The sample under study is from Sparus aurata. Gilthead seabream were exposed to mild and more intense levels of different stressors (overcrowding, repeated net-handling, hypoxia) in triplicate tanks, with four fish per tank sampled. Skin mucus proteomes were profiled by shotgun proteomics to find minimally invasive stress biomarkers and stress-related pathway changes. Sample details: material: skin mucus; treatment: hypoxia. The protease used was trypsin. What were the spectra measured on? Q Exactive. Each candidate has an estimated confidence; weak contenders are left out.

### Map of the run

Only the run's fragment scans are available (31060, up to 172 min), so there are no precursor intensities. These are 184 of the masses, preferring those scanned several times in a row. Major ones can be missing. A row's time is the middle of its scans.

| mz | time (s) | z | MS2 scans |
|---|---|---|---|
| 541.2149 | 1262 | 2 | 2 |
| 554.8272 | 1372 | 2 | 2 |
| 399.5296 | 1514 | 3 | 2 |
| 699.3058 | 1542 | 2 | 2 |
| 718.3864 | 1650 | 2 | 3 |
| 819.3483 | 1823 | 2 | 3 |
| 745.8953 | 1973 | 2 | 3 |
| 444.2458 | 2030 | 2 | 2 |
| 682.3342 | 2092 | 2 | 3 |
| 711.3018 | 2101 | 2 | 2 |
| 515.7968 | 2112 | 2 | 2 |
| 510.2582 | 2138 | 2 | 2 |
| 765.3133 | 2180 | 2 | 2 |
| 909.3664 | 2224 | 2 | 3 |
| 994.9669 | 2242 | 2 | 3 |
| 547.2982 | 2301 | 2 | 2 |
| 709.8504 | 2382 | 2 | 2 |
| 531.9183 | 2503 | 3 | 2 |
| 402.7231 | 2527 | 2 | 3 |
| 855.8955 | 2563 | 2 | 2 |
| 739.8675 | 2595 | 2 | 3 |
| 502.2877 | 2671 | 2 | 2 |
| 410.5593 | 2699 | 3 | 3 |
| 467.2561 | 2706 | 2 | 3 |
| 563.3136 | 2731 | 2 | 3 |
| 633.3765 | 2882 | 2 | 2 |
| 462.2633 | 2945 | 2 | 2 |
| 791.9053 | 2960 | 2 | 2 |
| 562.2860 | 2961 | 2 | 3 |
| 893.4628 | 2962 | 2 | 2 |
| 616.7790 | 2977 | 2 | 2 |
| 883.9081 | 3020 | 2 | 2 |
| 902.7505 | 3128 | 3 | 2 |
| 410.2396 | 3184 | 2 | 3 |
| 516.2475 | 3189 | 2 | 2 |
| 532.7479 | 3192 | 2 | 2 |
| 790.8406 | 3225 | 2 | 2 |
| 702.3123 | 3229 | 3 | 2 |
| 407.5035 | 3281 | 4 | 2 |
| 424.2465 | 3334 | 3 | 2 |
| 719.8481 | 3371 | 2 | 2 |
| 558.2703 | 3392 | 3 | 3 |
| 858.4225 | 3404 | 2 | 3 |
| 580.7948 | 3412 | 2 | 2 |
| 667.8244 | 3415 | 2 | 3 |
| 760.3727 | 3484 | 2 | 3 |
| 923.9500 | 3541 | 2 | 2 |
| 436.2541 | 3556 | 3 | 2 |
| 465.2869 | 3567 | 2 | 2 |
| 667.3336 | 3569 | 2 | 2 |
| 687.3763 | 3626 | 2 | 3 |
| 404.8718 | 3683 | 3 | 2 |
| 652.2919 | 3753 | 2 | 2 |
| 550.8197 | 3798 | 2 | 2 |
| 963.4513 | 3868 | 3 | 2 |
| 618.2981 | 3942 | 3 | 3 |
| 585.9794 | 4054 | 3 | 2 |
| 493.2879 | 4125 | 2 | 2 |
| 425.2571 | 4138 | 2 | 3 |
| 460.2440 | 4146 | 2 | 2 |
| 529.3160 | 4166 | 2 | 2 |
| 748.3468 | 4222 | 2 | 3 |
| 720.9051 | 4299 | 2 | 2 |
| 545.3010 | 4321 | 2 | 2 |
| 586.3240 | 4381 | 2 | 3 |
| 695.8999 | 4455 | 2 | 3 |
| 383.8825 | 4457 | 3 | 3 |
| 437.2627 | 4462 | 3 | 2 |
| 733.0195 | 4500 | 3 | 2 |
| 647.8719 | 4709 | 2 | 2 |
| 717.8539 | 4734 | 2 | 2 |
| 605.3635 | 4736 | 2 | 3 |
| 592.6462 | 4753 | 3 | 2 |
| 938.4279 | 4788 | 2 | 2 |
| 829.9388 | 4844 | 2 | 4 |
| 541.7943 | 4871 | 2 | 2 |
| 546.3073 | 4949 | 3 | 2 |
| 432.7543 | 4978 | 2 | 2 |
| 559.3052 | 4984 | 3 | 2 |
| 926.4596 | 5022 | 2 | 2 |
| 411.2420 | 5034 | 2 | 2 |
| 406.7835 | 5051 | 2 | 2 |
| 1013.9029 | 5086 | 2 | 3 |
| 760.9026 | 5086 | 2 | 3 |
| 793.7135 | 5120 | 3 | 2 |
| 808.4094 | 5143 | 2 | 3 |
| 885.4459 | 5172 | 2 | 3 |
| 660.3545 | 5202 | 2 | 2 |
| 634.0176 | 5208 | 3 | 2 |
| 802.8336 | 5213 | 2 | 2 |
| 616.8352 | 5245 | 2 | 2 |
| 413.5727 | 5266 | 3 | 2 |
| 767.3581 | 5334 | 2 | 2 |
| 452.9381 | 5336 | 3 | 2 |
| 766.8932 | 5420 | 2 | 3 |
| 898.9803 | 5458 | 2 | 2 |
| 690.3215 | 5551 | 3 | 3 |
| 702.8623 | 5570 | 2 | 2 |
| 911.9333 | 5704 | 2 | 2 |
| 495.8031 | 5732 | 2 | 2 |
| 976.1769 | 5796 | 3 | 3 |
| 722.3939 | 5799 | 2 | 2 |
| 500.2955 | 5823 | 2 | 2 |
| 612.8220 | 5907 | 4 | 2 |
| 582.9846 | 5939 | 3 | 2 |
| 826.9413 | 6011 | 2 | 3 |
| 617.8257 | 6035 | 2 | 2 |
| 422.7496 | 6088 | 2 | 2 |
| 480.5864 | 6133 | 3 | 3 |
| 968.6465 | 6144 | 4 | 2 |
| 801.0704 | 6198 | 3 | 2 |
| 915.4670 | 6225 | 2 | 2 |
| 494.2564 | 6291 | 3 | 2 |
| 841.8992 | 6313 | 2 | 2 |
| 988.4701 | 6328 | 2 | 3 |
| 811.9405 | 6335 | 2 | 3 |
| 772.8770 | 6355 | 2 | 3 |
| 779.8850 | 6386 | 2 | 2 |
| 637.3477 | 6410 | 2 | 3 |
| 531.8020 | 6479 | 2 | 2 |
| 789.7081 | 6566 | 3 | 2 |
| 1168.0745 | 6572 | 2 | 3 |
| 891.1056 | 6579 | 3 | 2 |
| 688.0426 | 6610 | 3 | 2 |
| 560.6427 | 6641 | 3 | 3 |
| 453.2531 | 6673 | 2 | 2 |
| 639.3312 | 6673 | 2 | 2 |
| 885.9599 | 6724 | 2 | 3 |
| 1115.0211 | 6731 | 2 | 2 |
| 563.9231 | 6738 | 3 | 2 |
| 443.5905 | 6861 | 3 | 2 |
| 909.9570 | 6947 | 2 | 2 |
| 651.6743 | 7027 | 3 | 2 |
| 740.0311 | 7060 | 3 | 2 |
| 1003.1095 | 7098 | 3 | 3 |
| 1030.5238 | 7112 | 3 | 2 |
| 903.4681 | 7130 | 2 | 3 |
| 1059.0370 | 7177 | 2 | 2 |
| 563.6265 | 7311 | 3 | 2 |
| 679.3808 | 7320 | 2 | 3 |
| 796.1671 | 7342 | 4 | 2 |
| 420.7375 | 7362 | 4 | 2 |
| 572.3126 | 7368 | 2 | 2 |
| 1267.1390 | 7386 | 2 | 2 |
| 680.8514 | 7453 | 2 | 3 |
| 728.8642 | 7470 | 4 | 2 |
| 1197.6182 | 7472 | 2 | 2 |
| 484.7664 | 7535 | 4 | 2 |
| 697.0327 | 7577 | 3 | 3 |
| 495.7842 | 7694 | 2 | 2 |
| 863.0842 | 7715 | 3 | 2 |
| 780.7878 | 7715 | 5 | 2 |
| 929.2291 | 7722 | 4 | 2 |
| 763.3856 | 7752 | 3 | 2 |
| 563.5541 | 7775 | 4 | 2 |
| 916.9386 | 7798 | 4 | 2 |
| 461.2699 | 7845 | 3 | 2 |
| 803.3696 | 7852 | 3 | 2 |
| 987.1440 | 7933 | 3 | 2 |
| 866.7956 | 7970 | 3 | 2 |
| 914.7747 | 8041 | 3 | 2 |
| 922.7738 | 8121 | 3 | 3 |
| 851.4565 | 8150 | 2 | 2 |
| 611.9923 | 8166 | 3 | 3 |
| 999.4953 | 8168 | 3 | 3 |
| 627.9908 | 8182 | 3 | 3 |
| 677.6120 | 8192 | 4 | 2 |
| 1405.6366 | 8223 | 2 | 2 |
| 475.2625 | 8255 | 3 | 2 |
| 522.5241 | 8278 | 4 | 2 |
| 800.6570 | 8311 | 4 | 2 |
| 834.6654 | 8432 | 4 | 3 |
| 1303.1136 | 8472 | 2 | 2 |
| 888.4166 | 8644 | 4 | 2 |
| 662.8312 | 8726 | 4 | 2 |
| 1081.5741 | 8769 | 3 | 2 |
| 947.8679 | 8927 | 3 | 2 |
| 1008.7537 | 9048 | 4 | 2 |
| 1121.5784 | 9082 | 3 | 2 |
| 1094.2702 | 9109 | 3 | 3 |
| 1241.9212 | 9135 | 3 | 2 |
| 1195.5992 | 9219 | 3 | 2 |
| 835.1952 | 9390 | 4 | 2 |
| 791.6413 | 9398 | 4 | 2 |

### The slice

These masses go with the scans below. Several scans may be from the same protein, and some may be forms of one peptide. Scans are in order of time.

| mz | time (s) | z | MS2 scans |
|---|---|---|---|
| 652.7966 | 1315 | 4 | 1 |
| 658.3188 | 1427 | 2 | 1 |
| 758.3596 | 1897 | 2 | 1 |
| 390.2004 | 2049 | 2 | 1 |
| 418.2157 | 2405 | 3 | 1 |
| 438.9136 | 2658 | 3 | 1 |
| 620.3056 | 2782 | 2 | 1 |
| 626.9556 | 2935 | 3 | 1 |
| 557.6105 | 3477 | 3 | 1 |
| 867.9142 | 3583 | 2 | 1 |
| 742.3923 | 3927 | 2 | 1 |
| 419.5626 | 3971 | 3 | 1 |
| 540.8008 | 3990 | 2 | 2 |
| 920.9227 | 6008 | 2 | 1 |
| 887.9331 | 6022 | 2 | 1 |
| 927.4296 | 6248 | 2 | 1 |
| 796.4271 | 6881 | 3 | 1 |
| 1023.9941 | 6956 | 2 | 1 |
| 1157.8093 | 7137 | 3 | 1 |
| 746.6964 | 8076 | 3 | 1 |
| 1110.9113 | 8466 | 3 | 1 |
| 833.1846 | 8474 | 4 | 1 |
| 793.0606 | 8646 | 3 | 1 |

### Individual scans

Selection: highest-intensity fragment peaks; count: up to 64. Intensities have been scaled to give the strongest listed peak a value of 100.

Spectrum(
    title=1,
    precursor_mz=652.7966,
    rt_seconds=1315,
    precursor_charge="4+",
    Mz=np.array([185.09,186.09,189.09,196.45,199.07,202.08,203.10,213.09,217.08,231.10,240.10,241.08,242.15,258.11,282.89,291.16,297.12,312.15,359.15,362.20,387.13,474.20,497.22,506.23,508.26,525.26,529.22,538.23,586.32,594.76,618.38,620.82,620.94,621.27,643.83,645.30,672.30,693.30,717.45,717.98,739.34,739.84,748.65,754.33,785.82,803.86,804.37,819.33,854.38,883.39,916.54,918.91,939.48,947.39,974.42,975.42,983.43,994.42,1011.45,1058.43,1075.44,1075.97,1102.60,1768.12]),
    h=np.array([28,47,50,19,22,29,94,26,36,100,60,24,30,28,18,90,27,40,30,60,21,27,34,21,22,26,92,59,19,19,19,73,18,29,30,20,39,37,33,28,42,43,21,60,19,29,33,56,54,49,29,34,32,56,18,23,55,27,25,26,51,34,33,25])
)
Marked peaks: [(645.30, "y11++"), (739.34, "y13++"), (803.86, "y14++"), (854.38, "y15++"), (918.91, "y16++"), (983.43, "y17++"), (1075.97, "y19++"), (217.08, "b2"), (974.42, "y17-H2O++"), (199.07, "b2-H2O"), (312.15, "b3-H2O"), (754.33, "b7-H2O"), (189.09, "a2"), (739.84, "y13++ isotope"), (804.37, "y14++ isotope")]
Best candidate: DTIQGQEETETSGQKREDEEGNK
Conf.: very likely
Not ruled out: none in contention

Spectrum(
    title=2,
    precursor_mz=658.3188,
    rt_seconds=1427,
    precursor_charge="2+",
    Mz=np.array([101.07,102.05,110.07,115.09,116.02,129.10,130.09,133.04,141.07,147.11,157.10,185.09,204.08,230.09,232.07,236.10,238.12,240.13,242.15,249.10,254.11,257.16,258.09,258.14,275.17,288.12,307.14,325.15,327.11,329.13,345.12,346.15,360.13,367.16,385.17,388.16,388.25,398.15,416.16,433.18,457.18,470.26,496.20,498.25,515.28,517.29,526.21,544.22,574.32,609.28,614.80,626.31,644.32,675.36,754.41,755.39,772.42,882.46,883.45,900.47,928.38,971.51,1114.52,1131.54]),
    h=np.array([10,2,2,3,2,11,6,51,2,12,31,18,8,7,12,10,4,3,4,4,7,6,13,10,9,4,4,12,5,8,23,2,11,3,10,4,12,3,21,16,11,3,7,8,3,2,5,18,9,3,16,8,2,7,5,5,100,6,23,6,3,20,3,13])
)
Marked peaks: [(147.11, "y1"), (275.17, "y2"), (388.25, "y3"), (517.29, "y4"), (574.32, "y5"), (675.36, "y6"), (772.42, "y7"), (900.47, "y8"), (971.51, "y9"), (1131.54, "y10"), (614.80, "y11++"), (185.09, "b2"), (345.12, "b3"), (416.16, "b4"), (544.22, "b5"), (928.38, "b9"), (129.10, "y1-H2O"), (130.09, "y1-NH3"), (257.16, "y2-H2O"), (258.14, "y2-NH3"), (754.41, "y7-H2O"), (755.39, "y7-NH3"), (882.46, "y8-H2O"), (883.45, "y8-NH3"), (1114.52, "y10-NH3"), (327.11, "b3-H2O"), (398.15, "b4-H2O"), (526.21, "b5-H2O"), (157.10, "a2"), (388.16, "a4"), (204.08, "C(+57.02)A-CO internal"), (230.09, "PC(+57.02)-CO internal"), (232.07, "C(+57.02)A internal"), (242.15, "LQ internal"), (258.09, "PC(+57.02) internal"), (288.12, "TGE internal"), (329.13, "PC(+57.02)A internal"), (360.13, "C(+57.02)AQ internal"), (385.17, "PTGE internal"), (457.18, "PC(+57.02)AQ internal"), (498.25, "PTGEL internal"), (626.31, "PTGELQ internal"), (101.07, "imm. Q"), (102.05, "imm. E"), (133.04, "imm. C(cam)")]
Best candidate: SPC(+57.02)AQPTGELQK
Conf.: near certain
Not ruled out: none in contention

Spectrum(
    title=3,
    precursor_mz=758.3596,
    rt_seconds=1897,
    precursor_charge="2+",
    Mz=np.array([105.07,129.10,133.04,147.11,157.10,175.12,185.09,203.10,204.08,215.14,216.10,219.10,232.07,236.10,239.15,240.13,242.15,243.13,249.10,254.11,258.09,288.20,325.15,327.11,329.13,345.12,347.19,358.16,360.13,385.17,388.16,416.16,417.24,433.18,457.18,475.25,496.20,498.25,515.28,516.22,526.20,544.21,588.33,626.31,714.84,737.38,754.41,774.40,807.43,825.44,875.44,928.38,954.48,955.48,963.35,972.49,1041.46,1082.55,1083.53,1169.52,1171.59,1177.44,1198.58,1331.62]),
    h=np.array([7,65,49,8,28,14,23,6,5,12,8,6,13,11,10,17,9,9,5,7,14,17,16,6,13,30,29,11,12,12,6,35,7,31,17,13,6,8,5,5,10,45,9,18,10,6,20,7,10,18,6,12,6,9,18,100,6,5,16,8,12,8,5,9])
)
Against scan 2, this peptide measures about 200.08 Da heavier. Shared peaks include scan 2's b2, b3, b4, b5 and b9. Moved by the same mass: that scan's y1 to 347.19 (y3 here), y2 to 475.25 (y4 here), y3 to 588.33 (y5 here), y5 to 774.40 (y7 here), y6 to 875.44 (y8 here).
Marked peaks: [(219.10, "y2"), (347.19, "y3"), (475.25, "y4"), (588.33, "y5"), (774.40, "y7"), (875.44, "y8"), (972.49, "y9"), (1171.59, "y11"), (1331.62, "y12"), (714.84, "y13++"), (185.09, "b2"), (345.12, "b3"), (416.16, "b4"), (544.21, "b5"), (928.38, "b9"), (1041.46, "b10"), (1169.52, "b11"), (954.48, "y9-H2O"), (1082.55, "y10-H2O"), (1083.53, "y10-NH3"), (327.11, "b3-H2O"), (526.20, "b5-H2O"), (157.10, "a2"), (388.16, "a4"), (516.22, "a5"), (204.08, "C(+57.02)A-CO internal"), (215.14, "EL-CO internal"), (232.07, "C(+57.02)A internal"), (242.15, "LQ internal"), (243.13, "EL internal"), (258.09, "PC(+57.02) internal"), (329.13, "PC(+57.02)A internal"), (360.13, "C(+57.02)AQ internal"), (385.17, "PTGE internal"), (457.18, "PC(+57.02)AQ internal"), (498.25, "PTGEL internal"), (626.31, "PTGELQ internal"), (133.04, "imm. C(cam)")]
Best candidate: SPC(+57.02)AQPTGELQKAE
Conf.: near certain
Not ruled out: none in contention

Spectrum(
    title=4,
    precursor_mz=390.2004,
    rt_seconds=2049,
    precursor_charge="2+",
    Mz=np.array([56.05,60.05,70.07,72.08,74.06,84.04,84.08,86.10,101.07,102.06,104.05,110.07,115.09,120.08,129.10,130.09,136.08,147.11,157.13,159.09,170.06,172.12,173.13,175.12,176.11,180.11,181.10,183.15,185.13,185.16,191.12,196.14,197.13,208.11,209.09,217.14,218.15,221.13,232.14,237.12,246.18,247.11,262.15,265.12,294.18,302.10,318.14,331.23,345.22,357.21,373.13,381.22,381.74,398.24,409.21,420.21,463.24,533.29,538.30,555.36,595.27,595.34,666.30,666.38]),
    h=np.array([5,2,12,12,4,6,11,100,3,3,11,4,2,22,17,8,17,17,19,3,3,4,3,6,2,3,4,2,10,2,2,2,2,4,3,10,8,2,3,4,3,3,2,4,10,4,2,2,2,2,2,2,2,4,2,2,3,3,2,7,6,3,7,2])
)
Marked peaks: [(147.11, "y1"), (294.18, "y2"), (409.21, "y3"), (595.27, "y5"), (666.30, "y6"), (185.13, "b2"), (129.10, "y1-H2O"), (130.09, "y1-NH3"), (157.13, "a2"), (302.10, "ADD internal"), (373.13, "AADD internal"), (84.08, "imm. K-NH3"), (86.10, "imm. L/I"), (120.08, "imm. F")]
Best candidate: LAADDFK
Conf.: near certain
Not ruled out: none in contention

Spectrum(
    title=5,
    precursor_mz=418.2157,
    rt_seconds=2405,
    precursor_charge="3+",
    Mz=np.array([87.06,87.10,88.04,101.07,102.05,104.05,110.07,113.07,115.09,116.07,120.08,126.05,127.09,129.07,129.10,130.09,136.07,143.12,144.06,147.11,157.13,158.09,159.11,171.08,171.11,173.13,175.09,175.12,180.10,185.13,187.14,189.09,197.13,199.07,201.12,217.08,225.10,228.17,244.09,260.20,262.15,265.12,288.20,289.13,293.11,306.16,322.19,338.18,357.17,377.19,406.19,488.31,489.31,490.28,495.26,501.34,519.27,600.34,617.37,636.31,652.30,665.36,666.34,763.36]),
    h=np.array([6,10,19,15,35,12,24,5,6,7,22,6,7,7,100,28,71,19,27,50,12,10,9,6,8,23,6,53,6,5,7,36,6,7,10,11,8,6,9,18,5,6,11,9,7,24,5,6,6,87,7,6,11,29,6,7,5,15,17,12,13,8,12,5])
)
Marked peaks: [(175.12, "y1"), (306.16, "y2"), (377.19, "y3"), (490.28, "y4"), (228.17, "b2"), (763.36, "b6"), (158.09, "y1-NH3"), (289.13, "y2-NH3"), (357.17, "NEL internal"), (87.06, "imm. N"), (102.05, "imm. E"), (104.05, "imm. M"), (136.07, "imm. Y")]
Best candidate: VKYENELAMR
Conf.: near certain
Not ruled out: none in contention

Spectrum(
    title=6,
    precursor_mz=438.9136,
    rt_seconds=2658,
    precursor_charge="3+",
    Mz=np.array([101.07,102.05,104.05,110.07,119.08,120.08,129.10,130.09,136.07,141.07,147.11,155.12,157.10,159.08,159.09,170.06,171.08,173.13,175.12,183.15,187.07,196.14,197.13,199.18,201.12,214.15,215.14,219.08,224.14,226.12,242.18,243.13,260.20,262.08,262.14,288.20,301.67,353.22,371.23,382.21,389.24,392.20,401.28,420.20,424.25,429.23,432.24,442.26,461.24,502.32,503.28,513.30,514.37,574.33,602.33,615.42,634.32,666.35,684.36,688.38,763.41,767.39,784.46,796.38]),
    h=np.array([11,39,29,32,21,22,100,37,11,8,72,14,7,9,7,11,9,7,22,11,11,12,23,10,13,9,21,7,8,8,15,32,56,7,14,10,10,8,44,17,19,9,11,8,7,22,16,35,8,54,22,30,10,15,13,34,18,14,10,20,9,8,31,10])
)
Marked peaks: [(147.11, "y1"), (260.20, "y2"), (389.24, "y3"), (502.32, "y4"), (688.38, "y6"), (242.18, "b2"), (371.23, "b3"), (442.26, "b4"), (513.30, "b5"), (684.36, "b7"), (129.10, "y1-H2O"), (130.09, "y1-NH3"), (353.22, "b3-H2O"), (424.25, "b4-H2O"), (666.35, "b7-H2O"), (796.38, "b8-NH3"), (102.05, "imm. E")]
Best candidate: KLEAANGELELK
Conf.: near certain
Not ruled out: none in contention

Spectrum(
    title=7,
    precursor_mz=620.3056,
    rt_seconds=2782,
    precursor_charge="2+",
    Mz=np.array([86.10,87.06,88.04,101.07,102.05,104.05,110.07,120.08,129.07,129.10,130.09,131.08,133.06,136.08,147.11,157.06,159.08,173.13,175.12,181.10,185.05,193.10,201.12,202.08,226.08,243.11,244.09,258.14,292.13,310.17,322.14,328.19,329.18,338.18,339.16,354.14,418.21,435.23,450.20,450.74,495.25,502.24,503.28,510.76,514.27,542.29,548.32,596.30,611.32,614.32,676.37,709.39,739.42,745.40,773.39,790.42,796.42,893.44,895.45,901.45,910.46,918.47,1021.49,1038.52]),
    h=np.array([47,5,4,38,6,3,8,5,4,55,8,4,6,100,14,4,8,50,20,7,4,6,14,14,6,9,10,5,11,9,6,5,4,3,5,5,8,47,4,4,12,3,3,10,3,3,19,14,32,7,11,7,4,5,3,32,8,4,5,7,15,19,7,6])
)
Marked peaks: [(175.12, "y1"), (338.18, "y2"), (435.23, "y3"), (548.32, "y4"), (676.37, "y5"), (790.42, "y6"), (918.47, "y7"), (159.08, "b2"), (322.14, "b3"), (450.20, "b4"), (418.21, "y3-NH3"), (773.39, "y6-NH3"), (901.45, "y7-NH3"), (131.08, "a2"), (243.11, "QN internal"), (292.13, "YQ internal"), (86.10, "imm. L/I"), (87.06, "imm. N"), (101.07, "imm. Q"), (136.08, "imm. Y")]
Best candidate: TGYQNQLPYR
Conf.: very likely
Not ruled out: none in contention
Apparently also in the isolation window: SLQNSLTGQYK, 2+, precursor 619.82. Ions: y1 147.11, b2 201.12, y2 310.17, b3 329.18, y4 495.25, y5 596.30, y6 709.39, y7 796.42, y8 910.46, y9 1038.52

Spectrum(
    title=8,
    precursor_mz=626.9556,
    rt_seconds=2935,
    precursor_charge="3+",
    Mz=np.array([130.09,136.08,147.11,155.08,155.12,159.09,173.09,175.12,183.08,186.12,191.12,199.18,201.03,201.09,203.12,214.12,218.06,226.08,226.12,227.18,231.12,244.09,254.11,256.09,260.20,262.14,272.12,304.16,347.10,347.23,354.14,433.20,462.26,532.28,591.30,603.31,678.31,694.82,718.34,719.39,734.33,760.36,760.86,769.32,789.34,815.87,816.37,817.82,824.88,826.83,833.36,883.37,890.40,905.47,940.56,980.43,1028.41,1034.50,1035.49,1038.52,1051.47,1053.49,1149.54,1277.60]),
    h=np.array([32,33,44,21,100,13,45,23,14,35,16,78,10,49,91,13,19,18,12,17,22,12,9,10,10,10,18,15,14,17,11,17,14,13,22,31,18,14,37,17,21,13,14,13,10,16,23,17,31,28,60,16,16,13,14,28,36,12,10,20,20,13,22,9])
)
Marked peaks: [(147.11, "y1"), (260.20, "y2"), (347.23, "y3"), (462.26, "y4"), (591.30, "y5"), (719.39, "y6"), (905.47, "y7"), (1149.54, "y9"), (1277.60, "y10"), (824.88, "y13++"), (890.40, "y14++"), (231.12, "b2"), (130.09, "y1-NH3"), (694.82, "y11-NH3++"), (815.87, "y13-H2O++"), (816.37, "y13-NH3++"), (203.12, "a2"), (159.09, "imm. W")]
Best candidate: VMENQQDEWKEDSLK
Conf.: near certain
Not ruled out: none in contention

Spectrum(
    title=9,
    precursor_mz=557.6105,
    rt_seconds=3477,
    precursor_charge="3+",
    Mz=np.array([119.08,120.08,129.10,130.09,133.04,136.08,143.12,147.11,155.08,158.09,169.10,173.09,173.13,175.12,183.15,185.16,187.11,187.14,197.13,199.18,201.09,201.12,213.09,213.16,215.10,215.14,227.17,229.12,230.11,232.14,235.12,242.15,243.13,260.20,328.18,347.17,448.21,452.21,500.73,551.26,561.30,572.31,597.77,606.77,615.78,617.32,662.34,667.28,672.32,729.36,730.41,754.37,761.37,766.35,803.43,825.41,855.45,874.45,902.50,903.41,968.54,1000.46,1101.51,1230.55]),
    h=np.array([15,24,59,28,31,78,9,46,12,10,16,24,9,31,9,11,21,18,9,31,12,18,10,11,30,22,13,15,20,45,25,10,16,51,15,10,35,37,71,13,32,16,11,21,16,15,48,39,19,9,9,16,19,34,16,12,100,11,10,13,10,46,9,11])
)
Marked peaks: [(175.12, "y1"), (667.28, "y6"), (766.35, "y7"), (903.41, "y8"), (452.21, "y8++"), (1000.46, "y9"), (500.73, "y9++"), (1101.51, "y10"), (551.26, "y10++"), (1230.55, "y11"), (615.78, "y11++"), (672.32, "y12++"), (215.10, "b2"), (328.18, "b3"), (158.09, "y1-NH3"), (606.77, "y11-H2O++"), (187.11, "a2"), (133.04, "imm. C(cam)")]
Best candidate: VDLIETPHVC(+57.02)SSASR
Conf.: near certain
Not ruled out: none in contention

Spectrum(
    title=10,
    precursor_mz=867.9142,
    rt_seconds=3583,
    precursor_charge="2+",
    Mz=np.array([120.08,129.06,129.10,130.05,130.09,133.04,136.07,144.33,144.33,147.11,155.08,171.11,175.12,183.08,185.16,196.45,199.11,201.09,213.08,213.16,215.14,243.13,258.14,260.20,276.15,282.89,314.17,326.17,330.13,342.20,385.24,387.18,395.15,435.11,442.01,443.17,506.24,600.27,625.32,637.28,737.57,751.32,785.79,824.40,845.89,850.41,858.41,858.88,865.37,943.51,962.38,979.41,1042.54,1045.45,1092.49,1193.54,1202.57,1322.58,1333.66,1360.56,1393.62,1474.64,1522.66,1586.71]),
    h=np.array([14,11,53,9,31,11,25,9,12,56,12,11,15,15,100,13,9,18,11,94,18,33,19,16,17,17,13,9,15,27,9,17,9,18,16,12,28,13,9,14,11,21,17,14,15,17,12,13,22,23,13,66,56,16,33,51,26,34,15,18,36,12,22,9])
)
Marked peaks: [(147.11, "y1"), (276.15, "y2"), (506.24, "y4"), (637.28, "y5"), (751.32, "y6"), (865.37, "y7"), (979.41, "y8"), (1092.49, "y9"), (1193.54, "y10"), (1322.58, "y11"), (1393.62, "y12"), (1522.66, "y13"), (213.16, "b2"), (342.20, "b3"), (129.10, "y1-H2O"), (130.09, "y1-NH3"), (258.14, "y2-H2O"), (387.18, "y3-H2O"), (962.38, "y8-NH3"), (625.32, "b6-H2O"), (185.16, "a2"), (183.08, "EA-H2O internal"), (201.09, "EA internal"), (215.14, "TL internal"), (243.13, "LE internal"), (314.17, "LEA internal"), (330.13, "EAE internal")]
Best candidate: VLEAETLNNNMTEEK
Conf.: near certain
Not ruled out: none in contention

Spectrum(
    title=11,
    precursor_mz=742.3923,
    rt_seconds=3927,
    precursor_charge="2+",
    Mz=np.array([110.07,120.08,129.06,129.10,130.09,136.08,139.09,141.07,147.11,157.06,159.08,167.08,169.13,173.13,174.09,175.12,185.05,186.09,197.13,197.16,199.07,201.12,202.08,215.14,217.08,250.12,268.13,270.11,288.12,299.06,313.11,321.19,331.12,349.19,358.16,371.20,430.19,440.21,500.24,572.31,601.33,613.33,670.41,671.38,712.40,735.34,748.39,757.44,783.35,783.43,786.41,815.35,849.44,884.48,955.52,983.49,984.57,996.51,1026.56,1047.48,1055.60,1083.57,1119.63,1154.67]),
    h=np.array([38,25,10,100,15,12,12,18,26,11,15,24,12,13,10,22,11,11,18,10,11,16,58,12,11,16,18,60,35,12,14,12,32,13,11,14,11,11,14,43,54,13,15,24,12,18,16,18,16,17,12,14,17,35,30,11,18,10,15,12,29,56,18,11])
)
Marked peaks: [(147.11, "y1"), (371.20, "y3"), (500.24, "y4"), (613.33, "y5"), (712.40, "y6"), (783.43, "y7"), (884.48, "y8"), (955.52, "y9"), (1026.56, "y10"), (1083.57, "y11"), (159.08, "b2"), (288.12, "b3"), (129.10, "y1-H2O"), (130.09, "y1-NH3"), (141.07, "b2-H2O"), (270.11, "b3-H2O"), (440.21, "b5-H2O"), (110.07, "imm. H")]
Best candidate: ASELGAATAVIESHK
Conf.: near certain
Not ruled out: none in contention
Apparently also in the isolation window: KLEDIC(+57.02)PSTHNM(+15.99)DVPNVSR, 3+, precursor 743.36. Ions: y1 175.12, y5 572.31, y6 671.38, y7 786.41, y9 1047.48

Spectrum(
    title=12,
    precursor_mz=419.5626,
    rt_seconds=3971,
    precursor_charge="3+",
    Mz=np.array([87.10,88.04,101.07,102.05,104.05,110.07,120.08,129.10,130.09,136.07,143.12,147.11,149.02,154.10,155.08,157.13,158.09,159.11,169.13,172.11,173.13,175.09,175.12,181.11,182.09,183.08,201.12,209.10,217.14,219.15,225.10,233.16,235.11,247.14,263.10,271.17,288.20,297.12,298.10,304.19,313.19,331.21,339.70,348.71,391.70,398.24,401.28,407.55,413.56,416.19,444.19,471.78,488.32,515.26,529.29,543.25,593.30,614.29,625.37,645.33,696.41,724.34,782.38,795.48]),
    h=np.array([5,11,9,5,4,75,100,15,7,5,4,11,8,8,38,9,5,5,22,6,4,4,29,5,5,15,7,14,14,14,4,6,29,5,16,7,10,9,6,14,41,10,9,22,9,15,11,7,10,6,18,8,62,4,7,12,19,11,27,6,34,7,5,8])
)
Marked peaks: [(175.12, "y1"), (288.20, "y2"), (401.28, "y3"), (488.32, "y4"), (625.37, "y5"), (313.19, "y5++"), (696.41, "y6"), (348.71, "y6++"), (795.48, "y7"), (398.24, "y7++"), (471.78, "y8++"), (529.29, "y9++"), (158.09, "y1-NH3"), (271.17, "y2-NH3"), (304.19, "y5-H2O++"), (339.70, "y6-H2O++"), (182.09, "b2-H2O"), (183.08, "b2-NH3"), (297.12, "b3-H2O"), (298.10, "b3-NH3"), (444.19, "b4-H2O"), (543.25, "b5-H2O"), (614.29, "b6-H2O"), (101.07, "a1"), (172.11, "a2"), (413.56, "precursor-H2O+++"), (173.13, "SI-CO internal"), (181.11, "AH-CO internal"), (201.12, "SI internal"), (209.10, "AH internal"), (219.15, "FV-CO internal"), (225.10, "HS internal"), (235.11, "DF-CO internal"), (247.14, "FV internal"), (263.10, "DF internal"), (88.04, "imm. D"), (110.07, "imm. H"), (120.08, "imm. F")]
Best candidate: QADFVAHSILR
Conf.: near certain
Not ruled out: none in contention

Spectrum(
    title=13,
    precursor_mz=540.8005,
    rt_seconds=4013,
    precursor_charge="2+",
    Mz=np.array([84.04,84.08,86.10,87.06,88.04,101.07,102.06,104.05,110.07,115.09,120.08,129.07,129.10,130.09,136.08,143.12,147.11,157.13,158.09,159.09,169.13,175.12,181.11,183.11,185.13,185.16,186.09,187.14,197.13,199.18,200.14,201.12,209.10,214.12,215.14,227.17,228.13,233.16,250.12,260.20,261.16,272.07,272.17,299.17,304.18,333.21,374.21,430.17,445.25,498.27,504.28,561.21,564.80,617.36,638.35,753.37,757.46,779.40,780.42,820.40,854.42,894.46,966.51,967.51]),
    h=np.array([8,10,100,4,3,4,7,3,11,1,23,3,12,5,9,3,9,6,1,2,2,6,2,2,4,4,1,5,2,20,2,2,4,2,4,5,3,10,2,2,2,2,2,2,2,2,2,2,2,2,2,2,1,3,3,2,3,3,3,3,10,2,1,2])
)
Marked peaks: [(147.11, "y1"), (333.21, "y3"), (638.35, "y6"), (753.37, "y7"), (854.42, "y8"), (967.51, "y9"), (227.17, "b2"), (129.10, "y1-H2O"), (130.09, "y1-NH3"), (199.18, "a2"), (187.14, "IT-CO internal"), (197.13, "IT-H2O internal"), (215.14, "IT internal"), (84.08, "imm. K-NH3"), (86.10, "imm. L/I"), (88.04, "imm. D"), (120.08, "imm. F")]
Best candidate: IITDFSASVK
Conf.: near certain
Not ruled out: none in contention

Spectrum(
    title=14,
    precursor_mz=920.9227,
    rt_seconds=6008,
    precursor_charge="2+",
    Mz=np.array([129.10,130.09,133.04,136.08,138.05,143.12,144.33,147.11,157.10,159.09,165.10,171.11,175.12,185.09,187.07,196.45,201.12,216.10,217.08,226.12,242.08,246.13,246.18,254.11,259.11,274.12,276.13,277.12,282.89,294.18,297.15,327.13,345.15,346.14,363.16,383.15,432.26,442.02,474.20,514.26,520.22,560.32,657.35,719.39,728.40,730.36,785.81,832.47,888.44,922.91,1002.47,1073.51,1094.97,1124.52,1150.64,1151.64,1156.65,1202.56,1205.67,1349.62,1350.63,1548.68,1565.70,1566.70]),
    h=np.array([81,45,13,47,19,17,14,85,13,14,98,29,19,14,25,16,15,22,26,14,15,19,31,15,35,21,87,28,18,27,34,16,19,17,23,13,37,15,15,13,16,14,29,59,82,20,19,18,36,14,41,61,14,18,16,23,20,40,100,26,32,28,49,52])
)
Marked peaks: [(147.11, "y1"), (246.18, "y2"), (432.26, "y3"), (560.32, "y4"), (728.40, "y6"), (888.44, "y7"), (1002.47, "y8"), (1073.51, "y9"), (1202.56, "y10"), (1349.62, "y11"), (1565.70, "y13"), (276.13, "b2"), (363.16, "b3"), (129.10, "y1-H2O"), (130.09, "y1-NH3"), (1548.68, "y13-NH3"), (259.11, "b2-NH3"), (345.15, "b3-H2O"), (346.14, "b3-NH3"), (474.20, "b4-H2O"), (216.10, "QS internal"), (217.08, "SE internal"), (277.12, "EF internal"), (297.15, "PAQ internal"), (133.04, "imm. C(cam)"), (159.09, "imm. W"), (1350.63, "y11 isotope"), (1566.70, "y13 isotope")]
Best candidate: FQSEFEANC(+57.02)PAQWVK
Conf.: near certain
Not ruled out: none in contention

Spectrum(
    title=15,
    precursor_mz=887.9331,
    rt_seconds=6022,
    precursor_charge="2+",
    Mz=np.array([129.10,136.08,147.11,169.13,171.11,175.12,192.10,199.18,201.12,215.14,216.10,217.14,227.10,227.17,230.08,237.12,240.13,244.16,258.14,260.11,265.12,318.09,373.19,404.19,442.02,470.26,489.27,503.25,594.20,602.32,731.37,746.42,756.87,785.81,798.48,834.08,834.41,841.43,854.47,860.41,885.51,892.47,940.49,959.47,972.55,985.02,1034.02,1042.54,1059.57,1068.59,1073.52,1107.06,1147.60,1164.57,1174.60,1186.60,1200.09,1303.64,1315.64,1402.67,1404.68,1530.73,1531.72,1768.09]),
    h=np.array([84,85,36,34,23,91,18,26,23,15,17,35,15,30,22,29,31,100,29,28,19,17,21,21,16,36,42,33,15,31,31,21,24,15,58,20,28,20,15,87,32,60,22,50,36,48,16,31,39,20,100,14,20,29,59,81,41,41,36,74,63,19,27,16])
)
Marked peaks: [(175.12, "y1"), (404.19, "y3"), (503.25, "y4"), (602.32, "y5"), (731.37, "y6"), (860.41, "y7"), (959.47, "y8"), (1073.52, "y9"), (1186.60, "y10"), (1315.64, "y11"), (1402.67, "y12"), (1530.73, "y13"), (373.19, "b3"), (756.87, "y13-H2O++"), (217.14, "a2")]
Best candidate: LMQSELNVEEVVNDR
Conf.: near certain
Not ruled out: none in contention

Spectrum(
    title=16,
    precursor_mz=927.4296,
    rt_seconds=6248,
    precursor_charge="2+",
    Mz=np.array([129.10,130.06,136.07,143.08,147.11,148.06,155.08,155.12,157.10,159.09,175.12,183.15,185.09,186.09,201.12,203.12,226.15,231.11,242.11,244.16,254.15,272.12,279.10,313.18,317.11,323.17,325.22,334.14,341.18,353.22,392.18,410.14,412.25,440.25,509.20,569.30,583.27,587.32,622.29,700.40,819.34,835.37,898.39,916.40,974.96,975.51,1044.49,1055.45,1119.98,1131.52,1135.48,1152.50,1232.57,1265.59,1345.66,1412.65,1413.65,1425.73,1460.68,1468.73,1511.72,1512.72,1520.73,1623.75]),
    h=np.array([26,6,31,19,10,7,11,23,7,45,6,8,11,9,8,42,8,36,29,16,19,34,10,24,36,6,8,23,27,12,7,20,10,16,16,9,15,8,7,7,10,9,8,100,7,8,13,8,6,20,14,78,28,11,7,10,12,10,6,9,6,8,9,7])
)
Marked peaks: [(148.06, "y1"), (334.14, "y2"), (819.34, "y7"), (916.40, "y8"), (1044.49, "y9"), (1131.52, "y10"), (1232.57, "y11"), (1345.66, "y12"), (1460.68, "y13"), (1623.75, "y14"), (231.11, "b2"), (509.20, "b4"), (622.29, "b5"), (1520.73, "b14"), (898.39, "y8-H2O"), (203.12, "a2"), (313.18, "SKP internal"), (392.18, "YDL internal"), (410.14, "MYD internal"), (583.27, "PPGTTE internal"), (136.07, "imm. Y"), (159.09, "imm. W")]
Best candidate: VMYDLTSKPPGTTEWE
Conf.: very likely
Not ruled out: none in contention
Apparently also in the isolation window: SPGVVFLPGYGSNMNGQK, 2+, precursor 926.46. Ions: y1 147.11, b2 185.09, b3 242.11, b4 341.18, b5 440.25, b6 587.32, b7 700.40, y8 835.37, y10 1055.45, y11 1152.50, y12 1265.59, y13 1412.65, y14 1511.72

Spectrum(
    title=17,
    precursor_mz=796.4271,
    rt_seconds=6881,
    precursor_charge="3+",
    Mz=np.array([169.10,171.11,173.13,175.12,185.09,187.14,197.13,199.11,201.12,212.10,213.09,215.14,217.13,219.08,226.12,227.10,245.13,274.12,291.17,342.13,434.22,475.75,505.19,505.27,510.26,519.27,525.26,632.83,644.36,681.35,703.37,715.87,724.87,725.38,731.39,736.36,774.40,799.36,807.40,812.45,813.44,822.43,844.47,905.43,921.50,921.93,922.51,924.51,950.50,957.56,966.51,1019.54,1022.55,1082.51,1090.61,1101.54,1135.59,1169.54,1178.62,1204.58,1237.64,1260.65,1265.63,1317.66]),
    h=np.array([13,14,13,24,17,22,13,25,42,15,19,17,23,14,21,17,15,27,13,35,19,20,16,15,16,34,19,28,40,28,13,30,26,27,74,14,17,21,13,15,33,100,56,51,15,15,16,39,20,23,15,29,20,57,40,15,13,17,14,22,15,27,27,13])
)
Marked peaks: [(291.17, "y3"), (525.26, "y5"), (725.38, "y7"), (822.43, "y8"), (921.50, "y9"), (1022.55, "y10"), (1237.64, "y12"), (215.14, "b2"), (813.44, "b7"), (950.50, "b8"), (475.75, "b8++"), (519.27, "b9++"), (632.83, "b11++"), (197.13, "b2-H2O"), (510.26, "b9-H2O++"), (724.87, "b13-H2O++"), (774.40, "b14-H2O++"), (966.51, "b18-H2O++"), (187.14, "a2"), (922.51, "a8")]
Best candidate: TIDDRIVHSLNTTVPTVSFSGK
Conf.: near certain
Not ruled out: none in contention

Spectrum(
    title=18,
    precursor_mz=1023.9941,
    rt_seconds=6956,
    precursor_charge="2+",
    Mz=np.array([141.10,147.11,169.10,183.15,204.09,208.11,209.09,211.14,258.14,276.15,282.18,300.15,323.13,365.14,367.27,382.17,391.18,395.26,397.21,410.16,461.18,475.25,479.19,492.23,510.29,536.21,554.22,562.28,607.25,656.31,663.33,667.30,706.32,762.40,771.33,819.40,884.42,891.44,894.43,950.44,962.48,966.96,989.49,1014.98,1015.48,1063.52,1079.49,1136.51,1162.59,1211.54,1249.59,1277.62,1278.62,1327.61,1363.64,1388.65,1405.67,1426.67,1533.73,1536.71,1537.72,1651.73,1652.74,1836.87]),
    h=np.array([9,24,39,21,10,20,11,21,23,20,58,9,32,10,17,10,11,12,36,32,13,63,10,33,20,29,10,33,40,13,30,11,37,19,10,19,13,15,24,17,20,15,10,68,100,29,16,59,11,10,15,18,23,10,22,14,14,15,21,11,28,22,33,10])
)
Marked peaks: [(147.11, "y1"), (276.15, "y2"), (391.18, "y3"), (492.23, "y4"), (607.25, "y5"), (706.32, "y6"), (819.40, "y7"), (950.44, "y8"), (1079.49, "y9"), (1136.51, "y10"), (1249.59, "y11"), (1363.64, "y12"), (1533.73, "y14"), (258.14, "y2-H2O"), (208.11, "b2-H2O"), (209.09, "b2-NH3"), (323.13, "b3-NH3"), (410.16, "b4-NH3"), (554.22, "b6-NH3"), (667.30, "b7-NH3"), (894.43, "b9-NH3"), (1537.72, "b15-H2O"), (1014.98, "precursor-H2O++"), (300.15, "IGE internal"), (1015.48, "precursor-H2O++ isotope")]
Best candidate: QPNSSGLNIGEMIVDTDEK
Conf.: very likely
Not ruled out: none in contention

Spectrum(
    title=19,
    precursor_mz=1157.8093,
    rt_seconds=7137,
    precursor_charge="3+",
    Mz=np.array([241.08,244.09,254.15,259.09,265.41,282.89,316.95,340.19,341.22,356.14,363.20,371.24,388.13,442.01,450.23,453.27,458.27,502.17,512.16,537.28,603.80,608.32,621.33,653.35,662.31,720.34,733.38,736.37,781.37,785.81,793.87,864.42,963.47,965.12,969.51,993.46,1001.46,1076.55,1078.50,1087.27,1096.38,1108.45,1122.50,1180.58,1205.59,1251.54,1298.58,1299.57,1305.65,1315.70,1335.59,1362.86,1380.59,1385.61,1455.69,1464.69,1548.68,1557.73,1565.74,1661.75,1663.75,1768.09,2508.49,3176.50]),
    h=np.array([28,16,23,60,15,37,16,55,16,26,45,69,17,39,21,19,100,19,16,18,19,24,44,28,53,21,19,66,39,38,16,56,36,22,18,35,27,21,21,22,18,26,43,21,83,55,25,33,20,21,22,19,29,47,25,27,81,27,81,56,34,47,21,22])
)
Marked peaks: [(371.24, "y3"), (458.27, "y4"), (621.33, "y5"), (864.42, "y7"), (993.46, "y8"), (1122.50, "y9"), (1251.54, "y10"), (1380.59, "y11"), (733.38, "b7"), (254.15, "b3-H2O"), (388.13, "EEE internal"), (502.17, "EEEN internal")]
Best candidate: IASLSFNPEDEEEEEEENEEEEQDYSPVR
Conf.: very likely
Not ruled out: none in contention

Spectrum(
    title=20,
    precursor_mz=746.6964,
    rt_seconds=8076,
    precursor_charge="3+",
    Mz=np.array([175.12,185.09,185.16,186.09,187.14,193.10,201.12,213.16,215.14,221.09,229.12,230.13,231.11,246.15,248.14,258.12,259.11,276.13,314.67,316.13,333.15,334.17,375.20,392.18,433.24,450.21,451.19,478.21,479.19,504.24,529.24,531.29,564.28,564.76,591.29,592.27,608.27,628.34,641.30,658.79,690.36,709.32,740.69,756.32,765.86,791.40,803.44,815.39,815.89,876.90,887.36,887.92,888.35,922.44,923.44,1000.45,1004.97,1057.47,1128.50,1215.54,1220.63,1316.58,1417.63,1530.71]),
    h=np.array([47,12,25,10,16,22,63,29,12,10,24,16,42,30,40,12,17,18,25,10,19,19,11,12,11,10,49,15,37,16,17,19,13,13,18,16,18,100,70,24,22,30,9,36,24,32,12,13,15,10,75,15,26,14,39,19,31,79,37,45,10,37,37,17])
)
Marked peaks: [(175.12, "y1"), (246.15, "y2"), (375.20, "y3"), (504.24, "y4"), (641.30, "y5"), (756.32, "y6"), (887.36, "y7"), (1000.45, "y8"), (1057.47, "y9"), (529.24, "y9++"), (1128.50, "y10"), (564.76, "y10++"), (1215.54, "y11"), (608.27, "y11++"), (1316.58, "y12"), (658.79, "y12++"), (1417.63, "y13"), (709.32, "y13++"), (1530.71, "y14"), (765.86, "y14++"), (815.39, "y15++"), (276.13, "b2"), (333.15, "b3"), (258.12, "b2-H2O"), (259.11, "b2-NH3"), (316.13, "b3-NH3"), (478.21, "b4-H2O"), (479.19, "b4-NH3"), (591.29, "b5-H2O"), (592.27, "b5-NH3"), (690.36, "b6-H2O"), (803.44, "b7-H2O"), (1220.63, "b12-H2O"), (923.44, "b17-H2O++"), (248.14, "a2"), (740.69, "precursor-H2O+++"), (185.16, "IV-CO internal"), (187.14, "LT-CO internal"), (193.10, "GY-CO internal"), (213.16, "IV internal"), (215.14, "LT internal"), (221.09, "GY internal"), (334.17, "GYI internal"), (433.24, "GYIV internal"), (815.89, "y15++ isotope")]
Best candidate: QFGYIVLTTSAGIMDHEEAR
Conf.: very likely
Not ruled out: none in contention

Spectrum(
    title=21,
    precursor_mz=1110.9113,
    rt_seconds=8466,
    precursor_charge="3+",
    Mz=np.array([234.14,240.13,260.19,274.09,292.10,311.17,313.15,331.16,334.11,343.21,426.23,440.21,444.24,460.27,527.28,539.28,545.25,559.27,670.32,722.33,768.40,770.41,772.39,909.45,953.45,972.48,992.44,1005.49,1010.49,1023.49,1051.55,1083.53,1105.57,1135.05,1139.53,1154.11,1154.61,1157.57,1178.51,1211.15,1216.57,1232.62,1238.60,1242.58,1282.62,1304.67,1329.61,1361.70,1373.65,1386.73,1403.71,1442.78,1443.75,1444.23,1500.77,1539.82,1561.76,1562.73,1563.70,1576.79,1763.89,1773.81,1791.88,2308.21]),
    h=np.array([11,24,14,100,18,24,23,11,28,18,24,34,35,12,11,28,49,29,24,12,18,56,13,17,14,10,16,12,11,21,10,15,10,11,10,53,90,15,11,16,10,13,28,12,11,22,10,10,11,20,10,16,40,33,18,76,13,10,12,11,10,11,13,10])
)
Marked peaks: [(260.19, "y2"), (460.27, "y4"), (1232.62, "y12"), (1442.78, "y14"), (1539.82, "y15"), (770.41, "y15++"), (1763.89, "y17"), (1154.11, "y22++"), (1304.67, "y25++"), (1443.75, "y27++"), (331.16, "b3"), (444.24, "b4"), (559.27, "b5"), (722.33, "b6"), (1023.49, "b9"), (313.15, "b3-H2O"), (426.23, "b4-H2O"), (1005.49, "b9-H2O"), (1154.61, "y22++ isotope")]
Best candidate: DSKLDYSTIPTVVFSHPPIGTVGLTEDEAIK isolated at M+1
Conf.: very likely
Not ruled out: none in contention

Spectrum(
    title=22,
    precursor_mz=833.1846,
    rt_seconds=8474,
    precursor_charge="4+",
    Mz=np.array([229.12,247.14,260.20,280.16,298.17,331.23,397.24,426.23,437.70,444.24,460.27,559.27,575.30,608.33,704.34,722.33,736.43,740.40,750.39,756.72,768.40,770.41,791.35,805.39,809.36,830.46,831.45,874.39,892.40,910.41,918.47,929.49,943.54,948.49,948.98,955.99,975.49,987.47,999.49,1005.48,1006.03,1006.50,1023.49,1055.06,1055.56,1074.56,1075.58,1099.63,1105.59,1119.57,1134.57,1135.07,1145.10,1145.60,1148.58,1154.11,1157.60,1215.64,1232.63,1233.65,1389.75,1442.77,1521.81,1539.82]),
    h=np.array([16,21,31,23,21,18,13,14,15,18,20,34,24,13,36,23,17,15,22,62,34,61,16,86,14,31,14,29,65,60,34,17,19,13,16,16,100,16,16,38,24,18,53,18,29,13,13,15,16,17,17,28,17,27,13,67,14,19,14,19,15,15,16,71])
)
Marked peaks: [(260.20, "y2"), (331.23, "y3"), (460.27, "y4"), (575.30, "y5"), (704.34, "y6"), (805.39, "y7"), (918.47, "y8"), (975.49, "y9"), (1074.56, "y10"), (1232.63, "y12"), (1442.77, "y14"), (1539.82, "y15"), (770.41, "y15++"), (955.99, "y18++"), (1055.06, "y20++"), (1105.59, "y21++"), (1154.11, "y22++"), (444.24, "b4"), (559.27, "b5"), (722.33, "b6"), (809.36, "b7"), (910.41, "b8"), (1023.49, "b9"), (1157.60, "y11-H2O"), (1521.81, "y15-H2O"), (1145.10, "y22-H2O++"), (1145.60, "y22-NH3++"), (426.23, "b4-H2O"), (791.35, "b7-H2O"), (892.40, "b8-H2O"), (1005.48, "b9-H2O"), (1119.57, "b21-H2O++"), (229.12, "LD internal"), (247.14, "VF internal"), (280.16, "PTV-H2O internal"), (298.17, "PTV internal"), (397.24, "PTVV internal"), (1055.56, "y20++ isotope")]
Best candidate: DSKLDYSTIPTVVFSHPPIGTVGLTEDEAIK
Conf.: near certain
Not ruled out: none in contention

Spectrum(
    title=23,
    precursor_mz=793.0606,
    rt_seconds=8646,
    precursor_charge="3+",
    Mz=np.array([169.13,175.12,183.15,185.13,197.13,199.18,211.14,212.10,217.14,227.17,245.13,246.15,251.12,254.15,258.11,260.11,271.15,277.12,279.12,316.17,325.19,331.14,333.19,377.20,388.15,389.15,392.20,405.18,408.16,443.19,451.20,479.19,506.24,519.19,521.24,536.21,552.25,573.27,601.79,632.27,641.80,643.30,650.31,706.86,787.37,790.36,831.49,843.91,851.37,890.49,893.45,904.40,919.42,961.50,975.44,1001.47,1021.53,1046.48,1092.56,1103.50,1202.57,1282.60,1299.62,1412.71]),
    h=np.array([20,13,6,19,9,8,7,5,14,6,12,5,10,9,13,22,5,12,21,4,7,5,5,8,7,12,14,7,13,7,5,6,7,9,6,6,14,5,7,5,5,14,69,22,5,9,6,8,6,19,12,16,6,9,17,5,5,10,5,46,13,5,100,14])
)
Marked peaks: [(175.12, "y1"), (377.20, "y3"), (506.24, "y4"), (643.30, "y5"), (790.36, "y6"), (904.40, "y7"), (975.44, "y8"), (1046.48, "y9"), (1103.50, "y10"), (552.25, "y10++"), (1202.57, "y11"), (601.79, "y11++"), (1299.62, "y12"), (650.31, "y12++"), (1412.71, "y13"), (706.86, "y13++"), (185.13, "b2"), (316.17, "b3"), (573.27, "b5"), (851.37, "b7"), (1282.60, "y12-NH3"), (641.80, "y12-NH3++"), (893.45, "y16-H2O++"), (169.13, "PV-CO internal"), (183.15, "LP-CO internal"), (197.13, "PV internal"), (199.18, "IL-CO internal"), (211.14, "LP internal"), (217.14, "MI-CO internal"), (227.17, "IL internal"), (245.13, "MI internal"), (251.12, "FM-CO internal"), (254.15, "PVG internal"), (258.11, "QE internal"), (260.11, "MQ internal"), (277.12, "EF internal"), (279.12, "FM internal"), (325.19, "PVGA internal"), (331.14, "AMQ internal"), (389.15, "MQE internal"), (392.20, "FMI internal"), (405.18, "QEF internal"), (408.16, "EFM internal"), (521.24, "EFMI internal"), (536.21, "MQEF internal")]
Best candidate: LAMQEFMILPVGAANFHEAMR isolated at M+1
Conf.: very likely
Not ruled out: none in contention

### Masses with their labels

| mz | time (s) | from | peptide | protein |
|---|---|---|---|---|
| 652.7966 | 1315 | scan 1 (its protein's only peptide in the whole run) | DTIQGQEETETSGQKREDEEGNK | Zgc:152774 (A0A671W0X2) (rests on one peptide) |
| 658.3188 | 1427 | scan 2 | SPC(+57.02)AQPTGELQK | NAA50 |
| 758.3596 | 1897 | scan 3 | SPC(+57.02)AQPTGELQKAE | NAA50 |
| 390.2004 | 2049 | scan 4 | LAADDFK | Keratin, type I cytoskeletal 13-like (A0A671WD04) (or a close relative) |
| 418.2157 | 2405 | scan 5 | VKYENELAMR | Keratin, type I cytoskeletal 13-like (A0A671WD04) (or a close relative) |
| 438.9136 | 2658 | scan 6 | KLEAANGELELK | Keratin, type I cytoskeletal 13-like (A0A671WD04) (or a close relative) |
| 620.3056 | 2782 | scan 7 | TGYQNQLPYR | Complement C3-like (A0A671YR33) |
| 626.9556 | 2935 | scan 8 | VMENQQDEWKEDSLK | Complement C3-like (A0A671YR33) |
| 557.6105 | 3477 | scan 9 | VDLIETPHVC(+57.02)SSASR | Complement C3-like (A0A671YR33) |
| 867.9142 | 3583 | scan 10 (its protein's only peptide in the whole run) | VLEAETLNNNMTEEK | mia3 (rests on one peptide) |
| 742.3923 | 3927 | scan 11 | ASELGAATAVIESHK | GSR |
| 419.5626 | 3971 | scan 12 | QADFVAHSILR | GMPS |
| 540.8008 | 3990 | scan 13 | IITDFSASVK | GMPS |
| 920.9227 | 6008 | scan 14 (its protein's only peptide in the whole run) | FQSEFEANC(+57.02)PAQWVK | COA6 (rests on one peptide) |
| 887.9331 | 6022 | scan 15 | LMQSELNVEEVVNDR | MIX23 |
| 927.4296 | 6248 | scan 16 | VMYDLTSKPPGTTEWE | GMPS |
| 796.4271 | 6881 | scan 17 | TIDDRIVHSLNTTVPTVSFSGK | MIX23 |
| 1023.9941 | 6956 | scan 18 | QPNSSGLNIGEMIVDTDEK | GSR |
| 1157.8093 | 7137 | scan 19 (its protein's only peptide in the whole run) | IASLSFNPEDEEEEEEENEEEEQDYSPVR | FAM50B (rests on one peptide) |
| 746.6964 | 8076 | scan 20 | QFGYIVLTTSAGIMDHEEAR | RPS15A |
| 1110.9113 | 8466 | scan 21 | DSKLDYSTIPTVVFSHPPIGTVGLTEDEAIK isolated at M+1 | GSR |
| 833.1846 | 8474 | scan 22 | DSKLDYSTIPTVVFSHPPIGTVGLTEDEAIK | GSR |
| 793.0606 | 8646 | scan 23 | LAMQEFMILPVGAANFHEAMR isolated at M+1 | ENO3 |

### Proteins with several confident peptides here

- Scans 2 and 3: 2 peptides of N-alpha-acetyltransferase 50 (NAA50, A0A671W5F2). These scans cover residues 156-169 of its 169 residues.
- Scans 4, 5 and 6: 3 peptides of Keratin, type I cytoskeletal 13-like (LOC115575999, A0A671WD04). These scans cover residues 94-105 and 154-170 of its 432 residues.
- Scans 7, 8 and 9: 3 peptides of Complement C3-like (LOC115582857, A0A671YR33). These scans cover residues 718-732, 855-869 and 1044-1053 of its 1654 residues.
- Scans 11, 18, 21 and 22: 3 peptides of Glutathione reductase (GSR, A0A671XW88). These scans cover residues 95-109, 351-369 and 418-448 of its 537 residues.
- Scans 12, 13 and 16: 3 peptides of GMP synthase [glutamine-hydrolyzing] (GMPS, A0A671YAN0). These scans cover residues 465-474, 587-597 and 675-690 of its 690 residues.
- Scans 15 and 17: 2 peptides of Protein MIX23 (MIX23, A0A671W716). These scans cover residues 25-46 and 111-125 of its 144 residues.